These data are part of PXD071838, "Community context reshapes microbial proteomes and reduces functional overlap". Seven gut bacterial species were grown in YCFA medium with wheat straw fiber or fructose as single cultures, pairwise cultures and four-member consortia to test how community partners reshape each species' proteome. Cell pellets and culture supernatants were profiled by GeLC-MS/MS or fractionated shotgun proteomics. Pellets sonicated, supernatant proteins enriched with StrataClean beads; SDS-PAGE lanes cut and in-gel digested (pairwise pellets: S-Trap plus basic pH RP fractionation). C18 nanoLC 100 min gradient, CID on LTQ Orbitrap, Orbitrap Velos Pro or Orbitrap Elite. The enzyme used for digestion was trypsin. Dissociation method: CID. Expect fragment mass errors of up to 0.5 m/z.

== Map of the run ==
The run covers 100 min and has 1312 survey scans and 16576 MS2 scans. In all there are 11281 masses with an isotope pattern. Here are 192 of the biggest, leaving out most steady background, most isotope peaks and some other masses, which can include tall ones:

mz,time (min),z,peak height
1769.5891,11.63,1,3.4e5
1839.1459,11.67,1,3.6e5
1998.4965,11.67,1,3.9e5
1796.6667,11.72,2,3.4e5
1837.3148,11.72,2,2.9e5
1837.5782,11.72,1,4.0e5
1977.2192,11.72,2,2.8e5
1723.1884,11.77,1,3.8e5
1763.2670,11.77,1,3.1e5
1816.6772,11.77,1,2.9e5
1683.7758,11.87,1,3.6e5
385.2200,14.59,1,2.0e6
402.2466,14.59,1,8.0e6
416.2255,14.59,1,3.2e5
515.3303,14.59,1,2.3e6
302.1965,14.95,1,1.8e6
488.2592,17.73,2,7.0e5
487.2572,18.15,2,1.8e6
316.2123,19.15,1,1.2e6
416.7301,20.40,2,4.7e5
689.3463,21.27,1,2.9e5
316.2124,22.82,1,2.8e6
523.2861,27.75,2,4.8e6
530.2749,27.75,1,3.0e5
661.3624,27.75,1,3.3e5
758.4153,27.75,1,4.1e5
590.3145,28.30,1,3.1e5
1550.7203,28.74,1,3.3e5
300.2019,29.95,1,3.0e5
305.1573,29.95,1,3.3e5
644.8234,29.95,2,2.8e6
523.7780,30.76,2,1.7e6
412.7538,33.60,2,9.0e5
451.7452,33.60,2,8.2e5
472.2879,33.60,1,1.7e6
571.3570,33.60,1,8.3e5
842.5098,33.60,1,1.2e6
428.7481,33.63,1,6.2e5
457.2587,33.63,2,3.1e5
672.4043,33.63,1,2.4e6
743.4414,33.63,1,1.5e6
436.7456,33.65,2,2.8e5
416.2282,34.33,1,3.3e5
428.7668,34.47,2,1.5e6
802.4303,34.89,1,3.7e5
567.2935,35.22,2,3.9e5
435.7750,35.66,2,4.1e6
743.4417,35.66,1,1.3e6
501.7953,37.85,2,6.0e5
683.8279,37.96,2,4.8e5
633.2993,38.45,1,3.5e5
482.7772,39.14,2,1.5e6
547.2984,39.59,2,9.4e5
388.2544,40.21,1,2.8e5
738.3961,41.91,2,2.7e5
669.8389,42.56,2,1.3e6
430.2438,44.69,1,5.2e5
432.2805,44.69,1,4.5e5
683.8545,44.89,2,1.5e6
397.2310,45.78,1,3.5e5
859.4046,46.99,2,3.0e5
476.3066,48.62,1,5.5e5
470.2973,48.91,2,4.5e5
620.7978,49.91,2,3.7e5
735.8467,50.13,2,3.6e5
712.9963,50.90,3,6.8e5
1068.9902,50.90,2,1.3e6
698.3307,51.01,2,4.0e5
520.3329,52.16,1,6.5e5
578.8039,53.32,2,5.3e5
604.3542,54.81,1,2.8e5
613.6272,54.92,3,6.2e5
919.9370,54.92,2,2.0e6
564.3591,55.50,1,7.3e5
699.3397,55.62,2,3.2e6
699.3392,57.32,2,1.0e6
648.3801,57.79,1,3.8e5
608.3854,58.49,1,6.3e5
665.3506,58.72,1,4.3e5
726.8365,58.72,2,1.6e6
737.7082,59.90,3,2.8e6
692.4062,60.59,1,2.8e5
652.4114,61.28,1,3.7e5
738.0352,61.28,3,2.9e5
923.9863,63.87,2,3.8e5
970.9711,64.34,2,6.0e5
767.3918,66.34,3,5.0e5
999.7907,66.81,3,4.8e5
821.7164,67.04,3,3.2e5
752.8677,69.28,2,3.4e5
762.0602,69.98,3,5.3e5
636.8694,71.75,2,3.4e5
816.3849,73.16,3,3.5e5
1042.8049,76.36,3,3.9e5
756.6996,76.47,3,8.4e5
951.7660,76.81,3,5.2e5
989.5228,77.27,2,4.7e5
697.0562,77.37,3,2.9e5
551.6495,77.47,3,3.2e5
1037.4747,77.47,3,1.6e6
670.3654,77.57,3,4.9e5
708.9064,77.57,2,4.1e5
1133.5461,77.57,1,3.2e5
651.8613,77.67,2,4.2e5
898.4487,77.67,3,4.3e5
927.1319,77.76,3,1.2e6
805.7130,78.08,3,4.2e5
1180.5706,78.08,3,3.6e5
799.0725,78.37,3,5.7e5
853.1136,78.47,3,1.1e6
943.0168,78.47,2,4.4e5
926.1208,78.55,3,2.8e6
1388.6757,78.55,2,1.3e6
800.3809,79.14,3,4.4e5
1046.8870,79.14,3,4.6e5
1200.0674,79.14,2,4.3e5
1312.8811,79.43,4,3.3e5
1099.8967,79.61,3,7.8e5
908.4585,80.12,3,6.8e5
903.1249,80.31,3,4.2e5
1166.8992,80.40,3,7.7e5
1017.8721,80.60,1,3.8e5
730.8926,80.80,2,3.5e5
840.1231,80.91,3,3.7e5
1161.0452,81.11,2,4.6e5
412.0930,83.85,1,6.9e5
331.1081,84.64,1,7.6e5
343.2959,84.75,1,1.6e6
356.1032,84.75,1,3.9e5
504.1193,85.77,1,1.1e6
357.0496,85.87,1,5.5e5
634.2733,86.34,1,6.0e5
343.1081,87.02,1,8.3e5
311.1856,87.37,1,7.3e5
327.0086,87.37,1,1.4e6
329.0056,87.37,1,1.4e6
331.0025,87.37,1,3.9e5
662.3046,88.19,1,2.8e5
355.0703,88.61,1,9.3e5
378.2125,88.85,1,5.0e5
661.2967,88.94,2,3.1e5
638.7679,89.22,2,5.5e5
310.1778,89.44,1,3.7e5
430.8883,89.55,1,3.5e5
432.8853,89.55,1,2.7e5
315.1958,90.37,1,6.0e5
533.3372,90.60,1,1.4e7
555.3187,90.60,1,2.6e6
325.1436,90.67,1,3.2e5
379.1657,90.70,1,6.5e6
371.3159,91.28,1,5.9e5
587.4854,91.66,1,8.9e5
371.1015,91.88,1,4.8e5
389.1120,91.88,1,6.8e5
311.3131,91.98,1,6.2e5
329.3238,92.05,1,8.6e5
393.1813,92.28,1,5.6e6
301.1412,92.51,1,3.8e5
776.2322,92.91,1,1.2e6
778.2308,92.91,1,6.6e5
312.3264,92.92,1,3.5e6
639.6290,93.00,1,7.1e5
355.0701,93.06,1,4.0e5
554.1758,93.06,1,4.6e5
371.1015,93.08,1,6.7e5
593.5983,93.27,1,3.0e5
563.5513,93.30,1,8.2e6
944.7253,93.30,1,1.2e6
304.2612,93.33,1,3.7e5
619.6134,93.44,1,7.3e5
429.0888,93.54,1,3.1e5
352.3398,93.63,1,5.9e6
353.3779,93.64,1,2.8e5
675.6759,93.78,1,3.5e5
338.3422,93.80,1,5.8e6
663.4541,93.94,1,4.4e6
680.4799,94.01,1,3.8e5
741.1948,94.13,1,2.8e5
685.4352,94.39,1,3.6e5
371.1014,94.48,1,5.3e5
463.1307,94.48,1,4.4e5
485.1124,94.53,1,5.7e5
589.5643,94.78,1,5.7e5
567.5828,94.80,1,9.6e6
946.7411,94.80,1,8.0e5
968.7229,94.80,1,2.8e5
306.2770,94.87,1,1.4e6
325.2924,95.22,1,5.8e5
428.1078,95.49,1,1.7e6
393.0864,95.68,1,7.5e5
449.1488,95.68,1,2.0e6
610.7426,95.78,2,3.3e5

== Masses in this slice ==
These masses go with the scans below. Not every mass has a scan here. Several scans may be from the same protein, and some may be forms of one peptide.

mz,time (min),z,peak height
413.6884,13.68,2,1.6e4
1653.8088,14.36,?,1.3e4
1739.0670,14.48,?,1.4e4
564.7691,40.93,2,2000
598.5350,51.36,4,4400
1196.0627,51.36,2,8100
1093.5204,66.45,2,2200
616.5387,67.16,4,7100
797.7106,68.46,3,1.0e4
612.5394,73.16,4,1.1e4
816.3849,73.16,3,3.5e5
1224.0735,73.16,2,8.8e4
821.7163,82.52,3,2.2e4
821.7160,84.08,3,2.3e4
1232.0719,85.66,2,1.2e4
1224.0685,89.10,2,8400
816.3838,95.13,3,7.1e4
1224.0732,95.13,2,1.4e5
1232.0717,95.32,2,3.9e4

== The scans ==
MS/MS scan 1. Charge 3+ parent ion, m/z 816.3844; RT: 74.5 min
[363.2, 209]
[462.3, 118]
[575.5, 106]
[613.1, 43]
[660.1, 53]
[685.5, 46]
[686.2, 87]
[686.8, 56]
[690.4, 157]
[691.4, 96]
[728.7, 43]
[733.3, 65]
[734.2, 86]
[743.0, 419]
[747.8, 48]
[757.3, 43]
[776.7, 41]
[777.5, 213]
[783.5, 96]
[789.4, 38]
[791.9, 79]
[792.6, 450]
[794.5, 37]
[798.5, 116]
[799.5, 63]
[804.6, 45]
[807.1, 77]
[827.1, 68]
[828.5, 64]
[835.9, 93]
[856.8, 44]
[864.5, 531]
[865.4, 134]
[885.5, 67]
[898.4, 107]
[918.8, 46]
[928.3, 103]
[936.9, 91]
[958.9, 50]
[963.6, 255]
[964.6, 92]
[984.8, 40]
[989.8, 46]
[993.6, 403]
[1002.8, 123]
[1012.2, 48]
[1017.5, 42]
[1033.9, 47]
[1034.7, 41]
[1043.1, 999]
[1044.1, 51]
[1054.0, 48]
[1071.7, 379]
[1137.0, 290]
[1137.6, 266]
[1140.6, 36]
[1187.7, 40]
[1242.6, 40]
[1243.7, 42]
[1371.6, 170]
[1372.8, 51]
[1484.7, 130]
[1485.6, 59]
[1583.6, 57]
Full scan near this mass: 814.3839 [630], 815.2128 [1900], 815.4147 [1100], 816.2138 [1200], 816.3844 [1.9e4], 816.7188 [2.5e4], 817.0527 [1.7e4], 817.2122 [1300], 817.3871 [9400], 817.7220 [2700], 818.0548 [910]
Labelled peaks:
m/z 363.2: y3
m/z 462.3: y4
m/z 575.5: y5
m/z 686.2: b13^2
m/z 690.4: y6
m/z 734.2: b14-H2O^2
m/z 743.0: b14^2
m/z 777.5: y7
m/z 783.5: b15-H2O^2
m/z 792.6: b15^2
m/z 827.1: b16-H2O^2
m/z 835.9: b16^2
m/z 864.5: y8
m/z 865.4: y8 iso1
m/z 885.5: y16^2
m/z 898.4: b9
m/z 928.3: b18-H2O^2
m/z 936.9: b18^2
m/z 963.6: y9
m/z 964.6: y9 iso1
m/z 993.6: b19^2
m/z 1002.8: y18^2
m/z 1043.1: b20^2
m/z 1071.7: b21^2
m/z 1137.0: b22^2
m/z 1187.7: y11-H2O
m/z 1242.6: b12
m/z 1371.6: b13
m/z 1484.7: b14
m/z 1485.6: b14 iso1
m/z 1583.6: b15
Candidates:
#1 AAATESFGYNTEEIVSSDIVGMR: 0.99

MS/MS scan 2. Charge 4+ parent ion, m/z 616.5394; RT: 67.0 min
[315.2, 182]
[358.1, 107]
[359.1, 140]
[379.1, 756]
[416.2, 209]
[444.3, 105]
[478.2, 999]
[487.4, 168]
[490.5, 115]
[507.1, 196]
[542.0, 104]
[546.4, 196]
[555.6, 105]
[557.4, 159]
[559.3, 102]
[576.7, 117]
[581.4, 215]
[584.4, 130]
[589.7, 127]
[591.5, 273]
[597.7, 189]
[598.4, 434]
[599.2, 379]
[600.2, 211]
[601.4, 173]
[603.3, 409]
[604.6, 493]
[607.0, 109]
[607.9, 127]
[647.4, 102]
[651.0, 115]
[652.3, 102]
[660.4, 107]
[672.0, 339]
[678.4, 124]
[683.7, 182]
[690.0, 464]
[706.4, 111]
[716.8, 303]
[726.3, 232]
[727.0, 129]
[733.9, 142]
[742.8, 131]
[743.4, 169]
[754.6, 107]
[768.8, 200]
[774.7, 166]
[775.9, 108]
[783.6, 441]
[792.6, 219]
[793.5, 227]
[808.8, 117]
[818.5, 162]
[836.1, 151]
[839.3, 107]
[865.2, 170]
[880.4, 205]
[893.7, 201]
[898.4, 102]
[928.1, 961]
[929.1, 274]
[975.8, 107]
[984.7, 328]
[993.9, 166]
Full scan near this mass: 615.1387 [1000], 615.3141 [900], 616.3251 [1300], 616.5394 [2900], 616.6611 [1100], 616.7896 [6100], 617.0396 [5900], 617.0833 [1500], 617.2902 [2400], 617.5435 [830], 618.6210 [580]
Relative to scan 1, the neutral mass is about 16.00 Da heavier. Shared peaks include that scan's b9, b14^2, b15^2 and b16^2. Moved by the same mass: scan 1's y3 to 379.1, y4 to 478.2, y5 to 591.5, y6 to 706.4, y7 to 793.5.
Labelled peaks:
m/z 315.2: b4
m/z 379.1: y3
m/z 416.2: a5
m/z 478.2: y4
m/z 557.4: b11^2
m/z 591.5: y5
m/z 678.4: b7
m/z 706.4: y6
m/z 726.3: y13^2
m/z 742.8: b14^2
m/z 783.6: y14^2
m/z 792.6: b15^2
m/z 793.5: y7
m/z 836.1: b16^2
m/z 880.4: y8
m/z 898.4: b9
m/z 928.1: b18-H2O^2
m/z 984.7: b19-H2O^2
Candidates:
#1 AAATESFGYNTEEIVSSDIVGM(ox)R: 0.99

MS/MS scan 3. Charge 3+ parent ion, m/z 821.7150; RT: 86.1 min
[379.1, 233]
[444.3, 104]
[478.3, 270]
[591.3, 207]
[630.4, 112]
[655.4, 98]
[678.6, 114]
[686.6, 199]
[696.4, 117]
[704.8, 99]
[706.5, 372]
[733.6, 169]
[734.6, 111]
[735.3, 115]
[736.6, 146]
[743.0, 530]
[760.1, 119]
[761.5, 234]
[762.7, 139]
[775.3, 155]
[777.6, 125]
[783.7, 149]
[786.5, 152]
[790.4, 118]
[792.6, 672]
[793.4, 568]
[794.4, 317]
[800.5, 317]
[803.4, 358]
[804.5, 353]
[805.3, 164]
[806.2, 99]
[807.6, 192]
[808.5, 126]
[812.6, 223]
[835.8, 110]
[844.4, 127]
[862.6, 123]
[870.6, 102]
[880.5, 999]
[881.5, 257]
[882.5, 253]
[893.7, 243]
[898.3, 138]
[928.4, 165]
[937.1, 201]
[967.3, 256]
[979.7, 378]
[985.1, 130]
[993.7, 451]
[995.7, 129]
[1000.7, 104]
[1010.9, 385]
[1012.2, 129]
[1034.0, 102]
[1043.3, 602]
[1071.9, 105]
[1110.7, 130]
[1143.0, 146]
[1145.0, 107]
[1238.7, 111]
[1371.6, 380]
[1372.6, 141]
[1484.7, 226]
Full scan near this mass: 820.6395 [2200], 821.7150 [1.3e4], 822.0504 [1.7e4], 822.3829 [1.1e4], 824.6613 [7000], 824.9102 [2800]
Same neutral mass as scan 2, at another charge, but 19 min later. The peaks in common include scan 2's b14^2, b15^2, b16^2, y3, y4, y5, y6 and y8.
Labelled peaks:
m/z 379.1: y3
m/z 444.3: b5
m/z 478.3: y4
m/z 591.3: y5
m/z 678.6: b7
m/z 686.6: b13^2
m/z 706.5: y6
m/z 735.3: b8
m/z 743.0: b14^2
m/z 783.7: y14^2 or b15-H2O^2
m/z 792.6: b15^2
m/z 835.8: b16^2
m/z 880.5: y8
m/z 881.5: y8 iso1
m/z 893.7: y16^2
m/z 898.3: b9
m/z 937.1: b18^2
m/z 967.3: y17^2
m/z 979.7: y9
m/z 993.7: b19^2
m/z 1010.9: y18^2
m/z 1043.3: b20^2
m/z 1071.9: b21^2
m/z 1145.0: b22^2
m/z 1371.6: b13
m/z 1372.6: b13 iso1
m/z 1484.7: b14
Candidates:
#1 AAATESFGYNTEEIVSSDIVGM(ox)R: 0.99

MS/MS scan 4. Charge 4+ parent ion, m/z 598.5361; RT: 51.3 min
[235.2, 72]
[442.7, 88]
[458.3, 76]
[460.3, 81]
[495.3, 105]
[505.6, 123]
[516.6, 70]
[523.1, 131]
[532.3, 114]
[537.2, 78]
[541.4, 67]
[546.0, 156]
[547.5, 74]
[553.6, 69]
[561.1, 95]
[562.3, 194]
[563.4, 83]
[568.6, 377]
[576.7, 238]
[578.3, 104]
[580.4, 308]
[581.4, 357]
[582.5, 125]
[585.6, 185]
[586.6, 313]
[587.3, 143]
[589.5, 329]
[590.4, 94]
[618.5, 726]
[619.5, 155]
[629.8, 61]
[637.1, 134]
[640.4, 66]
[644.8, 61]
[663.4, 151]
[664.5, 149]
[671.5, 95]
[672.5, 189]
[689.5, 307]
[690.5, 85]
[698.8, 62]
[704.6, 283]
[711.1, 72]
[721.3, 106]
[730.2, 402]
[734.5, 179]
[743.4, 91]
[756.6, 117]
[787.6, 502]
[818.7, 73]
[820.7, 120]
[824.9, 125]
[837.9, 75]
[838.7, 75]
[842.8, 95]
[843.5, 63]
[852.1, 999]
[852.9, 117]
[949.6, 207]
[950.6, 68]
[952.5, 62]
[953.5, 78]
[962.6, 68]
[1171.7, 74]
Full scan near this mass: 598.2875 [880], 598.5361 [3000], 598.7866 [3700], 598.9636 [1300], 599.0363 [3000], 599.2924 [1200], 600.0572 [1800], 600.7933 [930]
Labelled peaks:
m/z 235.2: a2
m/z 460.3: y4
m/z 562.3: b5
m/z 563.4: b5 iso1
m/z 586.6: b10^2
m/z 618.5: y6
m/z 619.5: y6 iso1
m/z 629.8: y18^3
m/z 637.1: b11^2
m/z 663.4: b12-H2O^2
m/z 671.5: y7-H2O or a6
m/z 672.5: b12^2 or y7-NH3
m/z 689.5: y7
m/z 690.5: y7 iso1
m/z 730.2: b13^2
m/z 787.6: b14^2
m/z 818.7: y8
m/z 852.1: b15^2
m/z 1171.7: b10
Candidates:
#1 YVELGHEDEVTADDEAGTITVK: 0.99

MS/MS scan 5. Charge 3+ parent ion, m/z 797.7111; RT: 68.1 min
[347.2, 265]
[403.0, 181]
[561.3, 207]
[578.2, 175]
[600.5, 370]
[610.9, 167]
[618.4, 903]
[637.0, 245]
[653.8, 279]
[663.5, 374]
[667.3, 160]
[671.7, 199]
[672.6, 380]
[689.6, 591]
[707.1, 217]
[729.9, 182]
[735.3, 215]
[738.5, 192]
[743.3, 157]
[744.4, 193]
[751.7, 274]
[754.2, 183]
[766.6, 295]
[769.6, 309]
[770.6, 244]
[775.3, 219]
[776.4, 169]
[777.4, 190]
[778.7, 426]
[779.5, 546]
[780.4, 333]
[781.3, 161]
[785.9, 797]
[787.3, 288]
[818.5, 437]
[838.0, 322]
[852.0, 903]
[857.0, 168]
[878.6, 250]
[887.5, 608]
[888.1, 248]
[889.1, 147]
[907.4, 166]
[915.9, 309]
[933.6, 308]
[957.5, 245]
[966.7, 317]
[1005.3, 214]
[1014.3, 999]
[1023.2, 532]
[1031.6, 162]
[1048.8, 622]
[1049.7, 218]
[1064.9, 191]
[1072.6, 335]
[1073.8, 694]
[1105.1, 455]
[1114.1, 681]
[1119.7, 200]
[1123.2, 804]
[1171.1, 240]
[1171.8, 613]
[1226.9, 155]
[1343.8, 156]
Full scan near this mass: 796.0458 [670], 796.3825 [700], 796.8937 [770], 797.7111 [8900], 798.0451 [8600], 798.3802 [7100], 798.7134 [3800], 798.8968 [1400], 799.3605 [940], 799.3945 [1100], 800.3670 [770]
The same neutral mass as scan 4, at another charge, but 17 min later. Recurring here: that scan's b10, b11^2, b13^2, b14^2, b15^2, y6, y7 and y8.
Labelled peaks:
m/z 347.2: y3
m/z 561.3: y5
m/z 610.9: y12^2 or y17^3
m/z 618.4: y6
m/z 637.0: b11^2
m/z 672.6: b12^2
m/z 689.6: y7
m/z 729.9: b13^2
m/z 778.7: b14-H2O^2
m/z 787.3: b14^2
m/z 818.5: y8
m/z 852.0: b15^2
m/z 878.6: b16-H2O^2
m/z 887.5: b16^2
m/z 933.6: y9
m/z 957.5: b18-H2O^2
m/z 966.7: b18^2
m/z 1014.3: b19-H2O^2
m/z 1023.2: b19^2
m/z 1031.6: y10-NH3
m/z 1048.8: y10
m/z 1049.7: y10 iso1
m/z 1072.6: b9
m/z 1073.8: b20^2
m/z 1119.7: y11
m/z 1123.2: b21^2
m/z 1171.8: b10
m/z 1343.8: b12
Candidates:
#1 YVELGHEDEVTADDEAGTITVK: 0.99

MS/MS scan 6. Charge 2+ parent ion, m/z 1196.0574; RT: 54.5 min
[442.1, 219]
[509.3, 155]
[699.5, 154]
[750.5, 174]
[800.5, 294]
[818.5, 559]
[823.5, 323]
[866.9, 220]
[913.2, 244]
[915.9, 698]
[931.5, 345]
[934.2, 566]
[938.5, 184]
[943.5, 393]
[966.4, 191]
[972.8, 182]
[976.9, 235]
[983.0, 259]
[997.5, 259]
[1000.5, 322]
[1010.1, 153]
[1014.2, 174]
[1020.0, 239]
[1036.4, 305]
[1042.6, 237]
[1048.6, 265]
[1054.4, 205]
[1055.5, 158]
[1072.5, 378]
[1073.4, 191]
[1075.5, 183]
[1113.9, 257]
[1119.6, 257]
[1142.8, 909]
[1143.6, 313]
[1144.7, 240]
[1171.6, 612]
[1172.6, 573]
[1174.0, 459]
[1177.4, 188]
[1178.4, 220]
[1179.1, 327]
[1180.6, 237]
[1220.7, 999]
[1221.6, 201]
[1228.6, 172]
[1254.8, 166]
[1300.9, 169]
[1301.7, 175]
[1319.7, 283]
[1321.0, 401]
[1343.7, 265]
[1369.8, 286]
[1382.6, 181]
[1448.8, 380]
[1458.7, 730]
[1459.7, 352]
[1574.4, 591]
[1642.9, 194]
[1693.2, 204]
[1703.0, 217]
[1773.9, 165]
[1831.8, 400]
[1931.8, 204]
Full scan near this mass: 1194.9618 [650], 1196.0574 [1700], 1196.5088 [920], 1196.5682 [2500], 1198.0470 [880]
The same neutral mass as scan 5, at another charge, but 14 min earlier. The peaks in common include scan 5's b9, b10, b12, b18^2, y8, y10 and y11.
Labelled peaks:
m/z 699.5: b6
m/z 800.5: y8-H2O or a7
m/z 818.5: y8
m/z 915.9: y17^2 or b17^2
m/z 943.5: b8
m/z 966.4: b18^2
m/z 1000.5: y19^2
m/z 1048.6: y10
m/z 1054.4: b9-H2O
m/z 1055.5: b9-H2O iso1
m/z 1072.5: b9
m/z 1073.4: b9 iso1
m/z 1119.6: y11
m/z 1143.6: a10
m/z 1171.6: b10
m/z 1172.6: b10 iso1
m/z 1220.7: y12
m/z 1221.6: y12 iso1
m/z 1301.7: y13-H2O
m/z 1319.7: y13
m/z 1343.7: b12
m/z 1448.8: y14
m/z 1458.7: b13
m/z 1459.7: b13 iso1
m/z 1773.9: b16
m/z 1931.8: b18
Candidates:
#1 YVELGHEDEVTADDEAGTITVK: 0.99

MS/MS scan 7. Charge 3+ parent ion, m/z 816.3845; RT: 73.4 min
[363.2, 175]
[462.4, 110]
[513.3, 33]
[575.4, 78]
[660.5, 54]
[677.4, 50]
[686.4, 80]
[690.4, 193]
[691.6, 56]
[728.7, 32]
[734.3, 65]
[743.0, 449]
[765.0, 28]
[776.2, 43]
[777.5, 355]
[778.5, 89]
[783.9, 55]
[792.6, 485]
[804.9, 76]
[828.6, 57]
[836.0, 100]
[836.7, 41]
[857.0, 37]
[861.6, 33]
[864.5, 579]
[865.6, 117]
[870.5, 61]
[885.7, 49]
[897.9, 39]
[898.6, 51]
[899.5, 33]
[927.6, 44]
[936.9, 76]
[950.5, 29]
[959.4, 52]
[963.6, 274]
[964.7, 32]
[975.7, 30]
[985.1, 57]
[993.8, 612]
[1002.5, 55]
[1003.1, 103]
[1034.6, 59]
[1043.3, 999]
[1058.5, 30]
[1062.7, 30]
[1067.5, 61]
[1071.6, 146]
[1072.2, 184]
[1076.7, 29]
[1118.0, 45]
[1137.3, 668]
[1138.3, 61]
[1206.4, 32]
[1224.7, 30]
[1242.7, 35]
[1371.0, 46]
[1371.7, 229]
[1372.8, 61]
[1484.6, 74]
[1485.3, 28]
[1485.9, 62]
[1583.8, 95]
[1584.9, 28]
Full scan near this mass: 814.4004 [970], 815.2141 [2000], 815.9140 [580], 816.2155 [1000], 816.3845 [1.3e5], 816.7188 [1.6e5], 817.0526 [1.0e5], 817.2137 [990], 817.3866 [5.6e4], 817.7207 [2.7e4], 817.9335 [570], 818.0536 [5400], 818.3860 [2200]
The same precursor as scan 1. Recurring here: that scan's y4, y5, y6, y7, y8, y9, y16^2 and y18^2.
Labelled peaks:
m/z 363.2: y3
m/z 462.4: y4
m/z 513.3: b6-H2O
m/z 575.4: y5
m/z 677.4: b13-H2O^2
m/z 686.4: b13^2
m/z 690.4: y6
m/z 691.6: y6 iso1
m/z 743.0: b14^2
m/z 777.5: y7
m/z 778.5: y7 iso1
m/z 792.6: b15^2
m/z 836.0: b16^2
m/z 857.0: y15^2
m/z 864.5: y8
m/z 865.6: y8 iso1
m/z 885.7: y16^2
m/z 936.9: b18^2
m/z 963.6: y9
m/z 964.7: y9 iso1
m/z 993.8: b19^2
m/z 1002.5: y18^2
m/z 1043.3: b20^2
m/z 1062.7: b21-H2O^2
m/z 1071.6: b21^2
m/z 1076.7: y10
m/z 1137.3: b22^2
m/z 1242.7: b12
m/z 1371.7: b13
m/z 1372.8: b13 iso1
m/z 1583.8: b15
m/z 1584.9: b15 iso1
Candidates:
#1 AAATESFGYNTEEIVSSDIVGMR: 0.99

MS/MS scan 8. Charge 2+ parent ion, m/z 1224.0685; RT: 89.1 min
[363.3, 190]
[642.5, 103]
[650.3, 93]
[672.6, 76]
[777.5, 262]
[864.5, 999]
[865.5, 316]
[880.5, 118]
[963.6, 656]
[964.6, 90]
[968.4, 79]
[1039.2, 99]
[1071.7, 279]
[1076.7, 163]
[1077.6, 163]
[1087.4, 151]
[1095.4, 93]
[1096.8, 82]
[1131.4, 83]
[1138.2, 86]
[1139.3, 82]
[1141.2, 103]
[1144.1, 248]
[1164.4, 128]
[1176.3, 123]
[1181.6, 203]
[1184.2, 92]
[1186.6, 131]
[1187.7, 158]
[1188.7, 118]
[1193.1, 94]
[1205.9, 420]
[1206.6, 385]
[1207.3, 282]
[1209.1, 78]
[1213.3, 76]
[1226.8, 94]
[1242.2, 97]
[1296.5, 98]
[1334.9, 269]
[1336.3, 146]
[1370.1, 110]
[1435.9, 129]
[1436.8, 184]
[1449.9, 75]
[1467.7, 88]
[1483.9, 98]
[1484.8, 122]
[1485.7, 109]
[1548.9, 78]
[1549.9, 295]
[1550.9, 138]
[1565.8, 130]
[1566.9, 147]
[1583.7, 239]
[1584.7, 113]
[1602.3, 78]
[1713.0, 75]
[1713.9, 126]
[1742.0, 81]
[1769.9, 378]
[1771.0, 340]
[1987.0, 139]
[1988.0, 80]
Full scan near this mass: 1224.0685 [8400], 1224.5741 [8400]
The same neutral mass as scan 1, in a different charge state, but 15 min later. The peaks in common include scan 1's b14, b15, y3, y7, y8 and y9.
Labelled peaks:
m/z 363.3: y3
m/z 672.6: y6-H2O
m/z 777.5: y7
m/z 864.5: y8
m/z 865.5: y8 iso1
m/z 880.5: b9-H2O
m/z 963.6: y9
m/z 964.6: y9 iso1
m/z 1076.7: y10
m/z 1187.7: y11-H2O
m/z 1188.7: y11-H2O iso1
m/z 1205.9: y11
m/z 1435.9: y13
m/z 1467.7: b14-NH3
m/z 1484.8: b14
m/z 1485.7: b14 iso1
m/z 1549.9: y14
m/z 1550.9: y14 iso1
m/z 1565.8: b15-H2O
m/z 1583.7: b15
m/z 1584.7: b15 iso1
m/z 1713.0: y15
m/z 1769.9: y16
m/z 1771.0: y16 iso1
m/z 1987.0: y18-NH3
m/z 1988.0: y18-NH3 iso1
Candidates:
#1 AAATESFGYNTEEIVSSDIVGMR: 0.99

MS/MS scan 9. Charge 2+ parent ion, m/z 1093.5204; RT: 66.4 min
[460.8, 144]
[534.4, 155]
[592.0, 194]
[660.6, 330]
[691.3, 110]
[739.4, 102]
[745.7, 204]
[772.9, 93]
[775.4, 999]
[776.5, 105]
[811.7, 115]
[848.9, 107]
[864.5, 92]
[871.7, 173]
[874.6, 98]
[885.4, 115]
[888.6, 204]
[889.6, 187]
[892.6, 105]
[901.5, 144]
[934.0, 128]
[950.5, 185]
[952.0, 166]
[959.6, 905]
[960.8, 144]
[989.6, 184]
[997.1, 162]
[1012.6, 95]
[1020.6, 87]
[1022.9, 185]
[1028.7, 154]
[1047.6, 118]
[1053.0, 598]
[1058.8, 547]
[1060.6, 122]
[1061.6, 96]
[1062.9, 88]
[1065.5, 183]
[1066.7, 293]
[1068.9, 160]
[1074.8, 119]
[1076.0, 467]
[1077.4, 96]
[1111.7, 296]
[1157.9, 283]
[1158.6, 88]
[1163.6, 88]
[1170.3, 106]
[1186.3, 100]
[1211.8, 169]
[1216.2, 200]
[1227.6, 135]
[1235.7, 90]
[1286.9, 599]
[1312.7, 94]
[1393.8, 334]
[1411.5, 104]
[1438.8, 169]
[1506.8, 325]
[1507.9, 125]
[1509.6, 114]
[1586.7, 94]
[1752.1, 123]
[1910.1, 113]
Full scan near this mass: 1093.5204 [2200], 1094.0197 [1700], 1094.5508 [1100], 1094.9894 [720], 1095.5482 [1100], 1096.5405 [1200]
Labelled peaks:
m/z 534.4: b5-NH3
m/z 660.6: y6
m/z 775.4: y7
m/z 776.5: y7 iso1
m/z 888.6: y8
m/z 959.6: y9
m/z 960.8: y9 iso1
m/z 1012.6: b9-NH3
m/z 1058.8: y10
m/z 1111.7: b10-NH3
m/z 1157.9: y11
m/z 1227.6: b11
m/z 1286.9: y12
m/z 1393.8: b13-H2O
m/z 1506.8: y14
m/z 1507.9: y14 iso1
Candidates:
#1 QM(ox)FGAEGYEVVAIN(deam)DLTSPK: 0.90

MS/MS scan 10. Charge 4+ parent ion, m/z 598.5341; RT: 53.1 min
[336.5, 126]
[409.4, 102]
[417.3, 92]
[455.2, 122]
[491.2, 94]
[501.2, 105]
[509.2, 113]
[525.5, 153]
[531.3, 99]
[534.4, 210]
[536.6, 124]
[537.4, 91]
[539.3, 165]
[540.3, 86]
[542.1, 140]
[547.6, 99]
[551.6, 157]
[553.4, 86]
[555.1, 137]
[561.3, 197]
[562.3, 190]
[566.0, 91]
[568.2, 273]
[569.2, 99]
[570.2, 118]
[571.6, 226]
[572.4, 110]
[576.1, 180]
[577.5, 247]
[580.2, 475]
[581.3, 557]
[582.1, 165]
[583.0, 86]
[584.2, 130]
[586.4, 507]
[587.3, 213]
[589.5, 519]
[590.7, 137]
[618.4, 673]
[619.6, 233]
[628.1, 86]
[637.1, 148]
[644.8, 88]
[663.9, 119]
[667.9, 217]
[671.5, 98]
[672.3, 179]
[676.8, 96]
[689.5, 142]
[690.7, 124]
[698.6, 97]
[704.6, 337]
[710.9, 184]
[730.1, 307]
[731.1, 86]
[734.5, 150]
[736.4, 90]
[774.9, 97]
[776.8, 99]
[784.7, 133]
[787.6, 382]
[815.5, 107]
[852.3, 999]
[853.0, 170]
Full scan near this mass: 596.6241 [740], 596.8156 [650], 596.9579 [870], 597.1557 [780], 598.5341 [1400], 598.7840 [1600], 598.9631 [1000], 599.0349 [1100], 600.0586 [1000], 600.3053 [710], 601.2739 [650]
Same neutral mass as scan 5, in a different charge state, but 15 min earlier. Shared peaks include that scan's b13^2, b14^2, b15^2, y5, y6 and y7.
Labelled peaks:
m/z 561.3: y5
m/z 586.4: b10^2
m/z 618.4: y6
m/z 619.6: y6 iso1
m/z 672.3: b12^2 or y7-NH3
m/z 689.5: y7
m/z 730.1: b13^2
m/z 787.6: b14^2
m/z 852.3: b15^2
Candidates:
#1 YVELGHEDEVTADDEAGTITVK: 0.90

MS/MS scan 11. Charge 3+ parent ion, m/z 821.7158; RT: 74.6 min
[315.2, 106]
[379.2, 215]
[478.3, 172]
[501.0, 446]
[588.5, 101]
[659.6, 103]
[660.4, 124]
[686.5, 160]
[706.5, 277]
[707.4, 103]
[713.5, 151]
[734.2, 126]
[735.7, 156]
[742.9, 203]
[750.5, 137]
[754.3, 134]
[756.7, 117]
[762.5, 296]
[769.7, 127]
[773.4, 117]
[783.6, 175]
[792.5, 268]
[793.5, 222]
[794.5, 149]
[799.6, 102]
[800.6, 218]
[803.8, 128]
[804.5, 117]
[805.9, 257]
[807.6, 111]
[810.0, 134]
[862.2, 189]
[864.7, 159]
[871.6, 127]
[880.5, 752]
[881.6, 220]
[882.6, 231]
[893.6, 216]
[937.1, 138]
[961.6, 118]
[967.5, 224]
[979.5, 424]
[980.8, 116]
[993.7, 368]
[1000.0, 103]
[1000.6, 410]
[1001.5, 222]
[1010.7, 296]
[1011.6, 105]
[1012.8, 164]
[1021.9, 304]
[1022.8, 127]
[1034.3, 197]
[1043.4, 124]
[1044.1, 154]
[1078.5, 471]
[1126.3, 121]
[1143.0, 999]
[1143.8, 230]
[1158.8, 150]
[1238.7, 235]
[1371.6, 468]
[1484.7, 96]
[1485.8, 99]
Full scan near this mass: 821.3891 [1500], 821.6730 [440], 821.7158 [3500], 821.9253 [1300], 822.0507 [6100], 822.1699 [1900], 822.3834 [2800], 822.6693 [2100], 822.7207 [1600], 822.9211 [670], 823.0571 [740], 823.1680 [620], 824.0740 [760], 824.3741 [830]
Same precursor as scan 3, but 12 min earlier. The peaks in common include that scan's b20^2, y3, y4, y6, y8, y9, y16^2 and y18^2.
Labelled peaks:
m/z 315.2: b4
m/z 379.2: y3
m/z 478.3: y4
m/z 660.4: b7-H2O
m/z 686.5: b13^2
m/z 706.5: y6
m/z 707.4: y6 iso1
m/z 742.9: b14^2
m/z 783.6: y14^2 or b15-H2O^2
m/z 792.5: b15^2
m/z 793.5: y7
m/z 880.5: y8
m/z 881.6: y8 iso1
m/z 893.6: y16^2
m/z 937.1: b18^2
m/z 979.5: y9
m/z 993.7: b19^2
m/z 1010.7: y18^2
m/z 1034.3: b20-H2O^2
m/z 1043.4: b20^2
m/z 1371.6: b13
m/z 1484.7: b14
m/z 1485.8: b14 iso1
Candidates:
#1 AAATESFGYNTEEIVSSDIVGM(ox)R: 0.99

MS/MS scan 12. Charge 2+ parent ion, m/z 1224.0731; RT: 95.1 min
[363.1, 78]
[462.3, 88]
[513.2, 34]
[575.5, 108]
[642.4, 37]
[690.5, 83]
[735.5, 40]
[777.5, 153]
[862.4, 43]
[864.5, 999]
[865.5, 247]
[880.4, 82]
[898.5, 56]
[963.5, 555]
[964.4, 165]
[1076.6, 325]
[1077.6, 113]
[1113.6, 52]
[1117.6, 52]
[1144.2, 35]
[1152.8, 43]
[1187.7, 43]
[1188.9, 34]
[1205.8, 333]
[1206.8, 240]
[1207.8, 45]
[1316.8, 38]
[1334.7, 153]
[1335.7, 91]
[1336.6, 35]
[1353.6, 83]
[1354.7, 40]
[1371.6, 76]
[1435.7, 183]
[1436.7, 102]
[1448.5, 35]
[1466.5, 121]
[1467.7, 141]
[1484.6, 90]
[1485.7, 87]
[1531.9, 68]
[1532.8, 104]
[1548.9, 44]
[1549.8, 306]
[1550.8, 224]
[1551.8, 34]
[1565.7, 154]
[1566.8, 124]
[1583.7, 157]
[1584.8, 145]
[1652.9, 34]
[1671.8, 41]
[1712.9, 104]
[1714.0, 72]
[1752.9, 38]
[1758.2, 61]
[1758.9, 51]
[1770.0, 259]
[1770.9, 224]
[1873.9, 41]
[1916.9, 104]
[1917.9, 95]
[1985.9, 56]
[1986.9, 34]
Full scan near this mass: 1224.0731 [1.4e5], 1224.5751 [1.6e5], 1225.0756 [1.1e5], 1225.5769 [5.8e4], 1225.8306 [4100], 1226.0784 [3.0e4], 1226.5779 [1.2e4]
Same neutral mass as scan 7, at another charge, but 22 min later. The peaks in common include that scan's y3, y4, y5, y6, y7, y8, y9 and y10.
Labelled peaks:
m/z 363.1: y3
m/z 462.3: y4
m/z 513.2: b6-H2O
m/z 575.5: y5
m/z 690.5: y6
m/z 735.5: b8
m/z 777.5: y7
m/z 864.5: y8
m/z 865.5: y8 iso1
m/z 880.4: b9-H2O
m/z 898.5: b9
m/z 963.5: y9
m/z 964.4: y9 iso1
m/z 1076.6: y10
m/z 1077.6: y10 iso1
m/z 1113.6: b11
m/z 1117.6: y20^2
m/z 1144.2: y21-H2O^2
m/z 1187.7: y11-H2O
m/z 1205.8: y11
m/z 1206.8: y11 iso1
m/z 1316.8: y12-H2O
m/z 1334.7: y12
m/z 1335.7: y12 iso1
m/z 1353.6: b13-H2O
m/z 1371.6: b13
m/z 1435.7: y13
m/z 1436.7: y13 iso1
m/z 1467.7: b14-NH3
m/z 1484.6: b14
m/z 1485.7: b14 iso1
m/z 1532.8: y14-NH3
m/z 1549.8: y14
m/z 1550.8: y14 iso1
m/z 1565.7: b15-H2O
m/z 1583.7: b15
m/z 1584.8: b15 iso1
m/z 1652.9: b16-H2O
m/z 1712.9: y15
m/z 1714.0: y15 iso1
m/z 1752.9: y16-NH3
m/z 1770.0: y16
m/z 1770.9: y16 iso1
m/z 1916.9: y17
m/z 1917.9: y17 iso1
m/z 1985.9: b19
Candidates:
#1 AAATESFGYNTEEIVSSDIVGMR: 0.99

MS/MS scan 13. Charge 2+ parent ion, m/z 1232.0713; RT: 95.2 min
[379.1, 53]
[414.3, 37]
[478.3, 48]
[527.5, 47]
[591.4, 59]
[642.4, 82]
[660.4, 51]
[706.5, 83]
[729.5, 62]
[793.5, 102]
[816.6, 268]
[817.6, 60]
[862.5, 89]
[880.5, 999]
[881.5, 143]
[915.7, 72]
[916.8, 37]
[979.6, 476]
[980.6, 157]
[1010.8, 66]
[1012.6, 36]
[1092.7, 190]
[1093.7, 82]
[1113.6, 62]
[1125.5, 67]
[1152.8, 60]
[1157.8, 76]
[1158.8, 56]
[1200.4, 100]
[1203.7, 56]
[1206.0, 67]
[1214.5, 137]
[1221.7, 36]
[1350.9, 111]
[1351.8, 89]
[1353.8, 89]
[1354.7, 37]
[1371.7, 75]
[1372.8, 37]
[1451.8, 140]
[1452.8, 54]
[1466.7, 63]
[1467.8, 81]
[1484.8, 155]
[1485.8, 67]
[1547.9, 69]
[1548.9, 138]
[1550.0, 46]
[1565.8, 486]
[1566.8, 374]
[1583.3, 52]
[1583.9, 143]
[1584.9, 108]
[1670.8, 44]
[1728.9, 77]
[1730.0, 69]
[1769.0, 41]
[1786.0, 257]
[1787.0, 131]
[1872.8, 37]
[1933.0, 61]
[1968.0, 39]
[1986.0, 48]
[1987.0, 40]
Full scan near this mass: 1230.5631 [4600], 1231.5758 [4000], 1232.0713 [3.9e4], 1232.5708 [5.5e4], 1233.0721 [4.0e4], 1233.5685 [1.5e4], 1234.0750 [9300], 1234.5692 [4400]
The same neutral mass as scan 2, at another charge, but 28 min later. Recurring here: scan 2's y4, y5, y6, y7 and y8.
Labelled peaks:
m/z 478.3: y4
m/z 591.4: y5
m/z 660.4: b7-H2O
m/z 706.5: y6
m/z 793.5: y7
m/z 862.5: y8-H2O
m/z 880.5: y8
m/z 881.5: y8 iso1
m/z 979.6: y9
m/z 980.6: y9 iso1
m/z 1010.8: y18^2
m/z 1012.6: b10
m/z 1092.7: y10
m/z 1093.7: y10 iso1
m/z 1113.6: b11
m/z 1203.7: y11-H2O
m/z 1221.7: y11
m/z 1350.9: y12
m/z 1351.8: y12 iso1
m/z 1353.8: b13-H2O
m/z 1371.7: b13
m/z 1372.8: b13 iso1
m/z 1451.8: y13
m/z 1452.8: y13 iso1
m/z 1466.7: b14-H2O
m/z 1467.8: b14-NH3
m/z 1484.8: b14
m/z 1485.8: b14 iso1
m/z 1547.9: y14-H2O
m/z 1548.9: y14-NH3
m/z 1550.0: y14-NH3 iso1
m/z 1565.8: y14
m/z 1566.8: y14 iso1
m/z 1583.9: b15
m/z 1584.9: b15 iso1
m/z 1670.8: b16
m/z 1728.9: y15
m/z 1769.0: y16-NH3
m/z 1786.0: y16
m/z 1787.0: y16 iso1
m/z 1872.8: b18
m/z 1933.0: y17
m/z 1968.0: b19-H2O
m/z 1986.0: b19
m/z 1987.0: b19 iso1
Candidates:
#1 AAATESFGYNTEEIVSSDIVGM(ox)R: 0.99

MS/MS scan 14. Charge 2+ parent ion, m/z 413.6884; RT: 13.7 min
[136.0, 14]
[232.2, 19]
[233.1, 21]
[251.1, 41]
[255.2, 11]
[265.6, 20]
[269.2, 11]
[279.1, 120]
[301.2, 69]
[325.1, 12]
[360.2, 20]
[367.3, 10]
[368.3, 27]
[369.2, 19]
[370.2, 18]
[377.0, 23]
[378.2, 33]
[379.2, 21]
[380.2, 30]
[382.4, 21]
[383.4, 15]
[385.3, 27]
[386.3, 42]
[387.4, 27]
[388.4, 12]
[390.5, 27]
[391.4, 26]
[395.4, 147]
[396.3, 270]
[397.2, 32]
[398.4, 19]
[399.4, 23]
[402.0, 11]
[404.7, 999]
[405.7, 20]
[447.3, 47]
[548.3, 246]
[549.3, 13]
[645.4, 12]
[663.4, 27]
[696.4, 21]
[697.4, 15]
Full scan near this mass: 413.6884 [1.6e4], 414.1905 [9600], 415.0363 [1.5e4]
Labelled peaks:
m/z 251.1: a2
m/z 279.1: b2
m/z 360.2: y3
m/z 380.2: b3
m/z 404.7: precursor-H2O^2
m/z 447.3: y4
m/z 548.3: y5
m/z 549.3: y5 iso1
m/z 663.4: y6
Candidates:
#1 YDTSQGR: 0.99

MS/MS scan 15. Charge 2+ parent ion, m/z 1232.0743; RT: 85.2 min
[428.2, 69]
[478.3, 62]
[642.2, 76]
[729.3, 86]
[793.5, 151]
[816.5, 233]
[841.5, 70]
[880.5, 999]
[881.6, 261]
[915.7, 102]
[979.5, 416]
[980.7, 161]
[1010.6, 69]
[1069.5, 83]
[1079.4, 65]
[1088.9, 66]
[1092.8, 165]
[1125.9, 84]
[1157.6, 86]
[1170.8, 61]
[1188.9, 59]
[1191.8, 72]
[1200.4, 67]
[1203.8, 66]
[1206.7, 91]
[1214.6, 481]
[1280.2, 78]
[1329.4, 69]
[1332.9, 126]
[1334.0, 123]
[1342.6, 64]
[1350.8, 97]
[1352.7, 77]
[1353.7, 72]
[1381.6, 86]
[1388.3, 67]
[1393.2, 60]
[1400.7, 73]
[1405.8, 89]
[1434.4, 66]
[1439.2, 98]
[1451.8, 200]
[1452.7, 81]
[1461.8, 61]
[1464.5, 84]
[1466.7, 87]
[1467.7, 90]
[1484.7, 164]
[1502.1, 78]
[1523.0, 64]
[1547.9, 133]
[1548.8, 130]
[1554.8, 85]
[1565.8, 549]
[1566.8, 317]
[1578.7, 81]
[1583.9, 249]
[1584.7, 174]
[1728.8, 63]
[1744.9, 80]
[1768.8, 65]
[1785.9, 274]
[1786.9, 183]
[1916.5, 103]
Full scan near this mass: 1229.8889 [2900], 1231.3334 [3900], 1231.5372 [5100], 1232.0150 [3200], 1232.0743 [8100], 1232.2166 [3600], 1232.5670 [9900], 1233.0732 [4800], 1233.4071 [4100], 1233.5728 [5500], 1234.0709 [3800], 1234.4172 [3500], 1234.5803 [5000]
The same neutral mass as scan 2, at another charge, but 18 min later. The peaks in common include that scan's y4, y7 and y8.
Labelled peaks:
m/z 478.3: y4
m/z 793.5: y7
m/z 880.5: y8
m/z 881.6: y8 iso1
m/z 979.5: y9
m/z 980.7: y9 iso1
m/z 1010.6: y18^2
m/z 1092.8: y10
m/z 1125.9: y20^2
m/z 1203.8: y11-H2O
m/z 1214.6: a12
m/z 1350.8: y12
m/z 1451.8: y13
m/z 1452.7: y13 iso1
m/z 1466.7: b14-H2O
m/z 1467.7: b14-NH3
m/z 1484.7: b14
m/z 1547.9: y14-H2O
m/z 1548.8: y14-H2O iso1
m/z 1565.8: y14
m/z 1566.8: y14 iso1
m/z 1583.9: b15
m/z 1584.7: b15 iso1
m/z 1768.8: y16-NH3
m/z 1785.9: y16
m/z 1786.9: y16 iso1
Candidates:
#1 AAATESFGYNTEEIVSSDIVGM(ox)R: 0.99

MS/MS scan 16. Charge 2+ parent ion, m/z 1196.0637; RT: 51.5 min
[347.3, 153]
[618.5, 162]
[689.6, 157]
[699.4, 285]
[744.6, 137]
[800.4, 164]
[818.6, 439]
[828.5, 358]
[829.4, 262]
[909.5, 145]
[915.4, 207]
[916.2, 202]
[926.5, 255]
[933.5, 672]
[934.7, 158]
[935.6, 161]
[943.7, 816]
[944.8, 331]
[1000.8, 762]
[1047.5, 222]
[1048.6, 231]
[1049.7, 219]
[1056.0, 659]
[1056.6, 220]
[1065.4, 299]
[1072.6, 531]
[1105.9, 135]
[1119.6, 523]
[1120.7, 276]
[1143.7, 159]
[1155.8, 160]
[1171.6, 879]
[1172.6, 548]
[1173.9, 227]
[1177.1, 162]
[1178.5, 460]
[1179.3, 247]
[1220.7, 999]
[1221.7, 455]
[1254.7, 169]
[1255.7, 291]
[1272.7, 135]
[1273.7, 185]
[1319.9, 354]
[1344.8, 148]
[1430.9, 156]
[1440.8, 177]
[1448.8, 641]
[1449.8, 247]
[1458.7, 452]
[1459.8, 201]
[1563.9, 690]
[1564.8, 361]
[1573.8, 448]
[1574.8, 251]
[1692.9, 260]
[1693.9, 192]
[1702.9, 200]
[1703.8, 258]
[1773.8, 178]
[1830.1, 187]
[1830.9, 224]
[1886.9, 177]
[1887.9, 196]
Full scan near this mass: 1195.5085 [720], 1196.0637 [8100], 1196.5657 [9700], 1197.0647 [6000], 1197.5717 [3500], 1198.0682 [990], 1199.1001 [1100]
Same neutral mass as scan 5, in a different charge state, but 17 min earlier. Shared peaks include that scan's b10, y3, y6, y7, y8, y9, y10 and y11.
Labelled peaks:
m/z 347.3: y3
m/z 618.5: y6
m/z 689.6: y7
m/z 699.4: b6
m/z 800.4: a7 or y8-H2O
m/z 818.6: y8
m/z 828.5: b7
m/z 933.5: y9
m/z 934.7: y9 iso1
m/z 943.7: b8
m/z 944.8: b8 iso1
m/z 1000.8: y19^2
m/z 1048.6: y10
m/z 1065.4: y20^2
m/z 1072.6: b9
m/z 1105.9: y21-H2O^2
m/z 1119.6: y11
m/z 1120.7: y11 iso1
m/z 1143.7: a10
m/z 1171.6: b10
m/z 1172.6: b10 iso1
m/z 1220.7: y12
m/z 1221.7: y12 iso1
m/z 1254.7: b11-H2O
m/z 1272.7: b11
m/z 1319.9: y13
m/z 1430.9: y14-H2O or a13
m/z 1440.8: b13-H2O
m/z 1448.8: y14
m/z 1449.8: y14 iso1
m/z 1458.7: b13
m/z 1459.8: b13 iso1
m/z 1563.9: y15
m/z 1564.8: y15 iso1
m/z 1573.8: b14
m/z 1574.8: b14 iso1
m/z 1692.9: y16
m/z 1693.9: y16 iso1
m/z 1702.9: b15
m/z 1703.8: b15 iso1
m/z 1773.8: b16
m/z 1830.1: y17
m/z 1886.9: y18
m/z 1887.9: y18 iso1
Candidates:
#1 YVELGHEDEVTADDEAGTITVK: 0.99

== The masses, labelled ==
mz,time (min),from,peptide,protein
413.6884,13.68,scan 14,YDTSQGR,Glyceraldehyde-3-phosphate dehydrogenase (A0A1M6EF42)
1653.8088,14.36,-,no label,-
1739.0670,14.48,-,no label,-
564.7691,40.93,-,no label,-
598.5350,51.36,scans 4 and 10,YVELGHEDEVTADDEAGTITVK,Glyceraldehyde-3-phosphate dehydrogenase (A0A1M6EF42)
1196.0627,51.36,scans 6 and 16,YVELGHEDEVTADDEAGTITVK,Glyceraldehyde-3-phosphate dehydrogenase (A0A1M6EF42)
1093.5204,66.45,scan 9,QM(ox)FGAEGYEVVAIN(deam)DLTSPK,Glyceraldehyde-3-phosphate dehydrogenase (A0A1M6EF42)
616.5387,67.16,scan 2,AAATESFGYNTEEIVSSDIVGM(ox)R,Glyceraldehyde-3-phosphate dehydrogenase (A0A1M6EF42)
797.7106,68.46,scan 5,YVELGHEDEVTADDEAGTITVK,Glyceraldehyde-3-phosphate dehydrogenase (A0A1M6EF42)
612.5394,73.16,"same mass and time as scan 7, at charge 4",AAATESFGYNTEEIVSSDIVGMR,Glyceraldehyde-3-phosphate dehydrogenase (A0A1M6EF42)
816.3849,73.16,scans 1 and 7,AAATESFGYNTEEIVSSDIVGMR,Glyceraldehyde-3-phosphate dehydrogenase (A0A1M6EF42)
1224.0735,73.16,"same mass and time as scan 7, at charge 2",AAATESFGYNTEEIVSSDIVGMR,Glyceraldehyde-3-phosphate dehydrogenase (A0A1M6EF42)
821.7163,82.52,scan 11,AAATESFGYNTEEIVSSDIVGM(ox)R,Glyceraldehyde-3-phosphate dehydrogenase (A0A1M6EF42)
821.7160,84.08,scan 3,AAATESFGYNTEEIVSSDIVGM(ox)R,Glyceraldehyde-3-phosphate dehydrogenase (A0A1M6EF42)
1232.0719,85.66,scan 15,AAATESFGYNTEEIVSSDIVGM(ox)R,Glyceraldehyde-3-phosphate dehydrogenase (A0A1M6EF42)
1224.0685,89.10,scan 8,AAATESFGYNTEEIVSSDIVGMR,Glyceraldehyde-3-phosphate dehydrogenase (A0A1M6EF42)
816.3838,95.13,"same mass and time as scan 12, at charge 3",AAATESFGYNTEEIVSSDIVGMR,Glyceraldehyde-3-phosphate dehydrogenase (A0A1M6EF42)
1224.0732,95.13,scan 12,AAATESFGYNTEEIVSSDIVGMR,Glyceraldehyde-3-phosphate dehydrogenase (A0A1M6EF42)
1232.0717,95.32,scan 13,AAATESFGYNTEEIVSSDIVGM(ox)R,Glyceraldehyde-3-phosphate dehydrogenase (A0A1M6EF42)

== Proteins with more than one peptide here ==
- Scans 1, 2, 3, 4, 5, 6, 7, 8, 9, 10, 11, 12, 13, 14, 15 and 16: 4 peptides of Glyceraldehyde-3-phosphate dehydrogenase (SAMN02745229_03712, A0A1M6EF42, Butyrivibrio fibrisolvens). These scans cover residues 20-39, 47-75 and 272-294 of its 343 residues.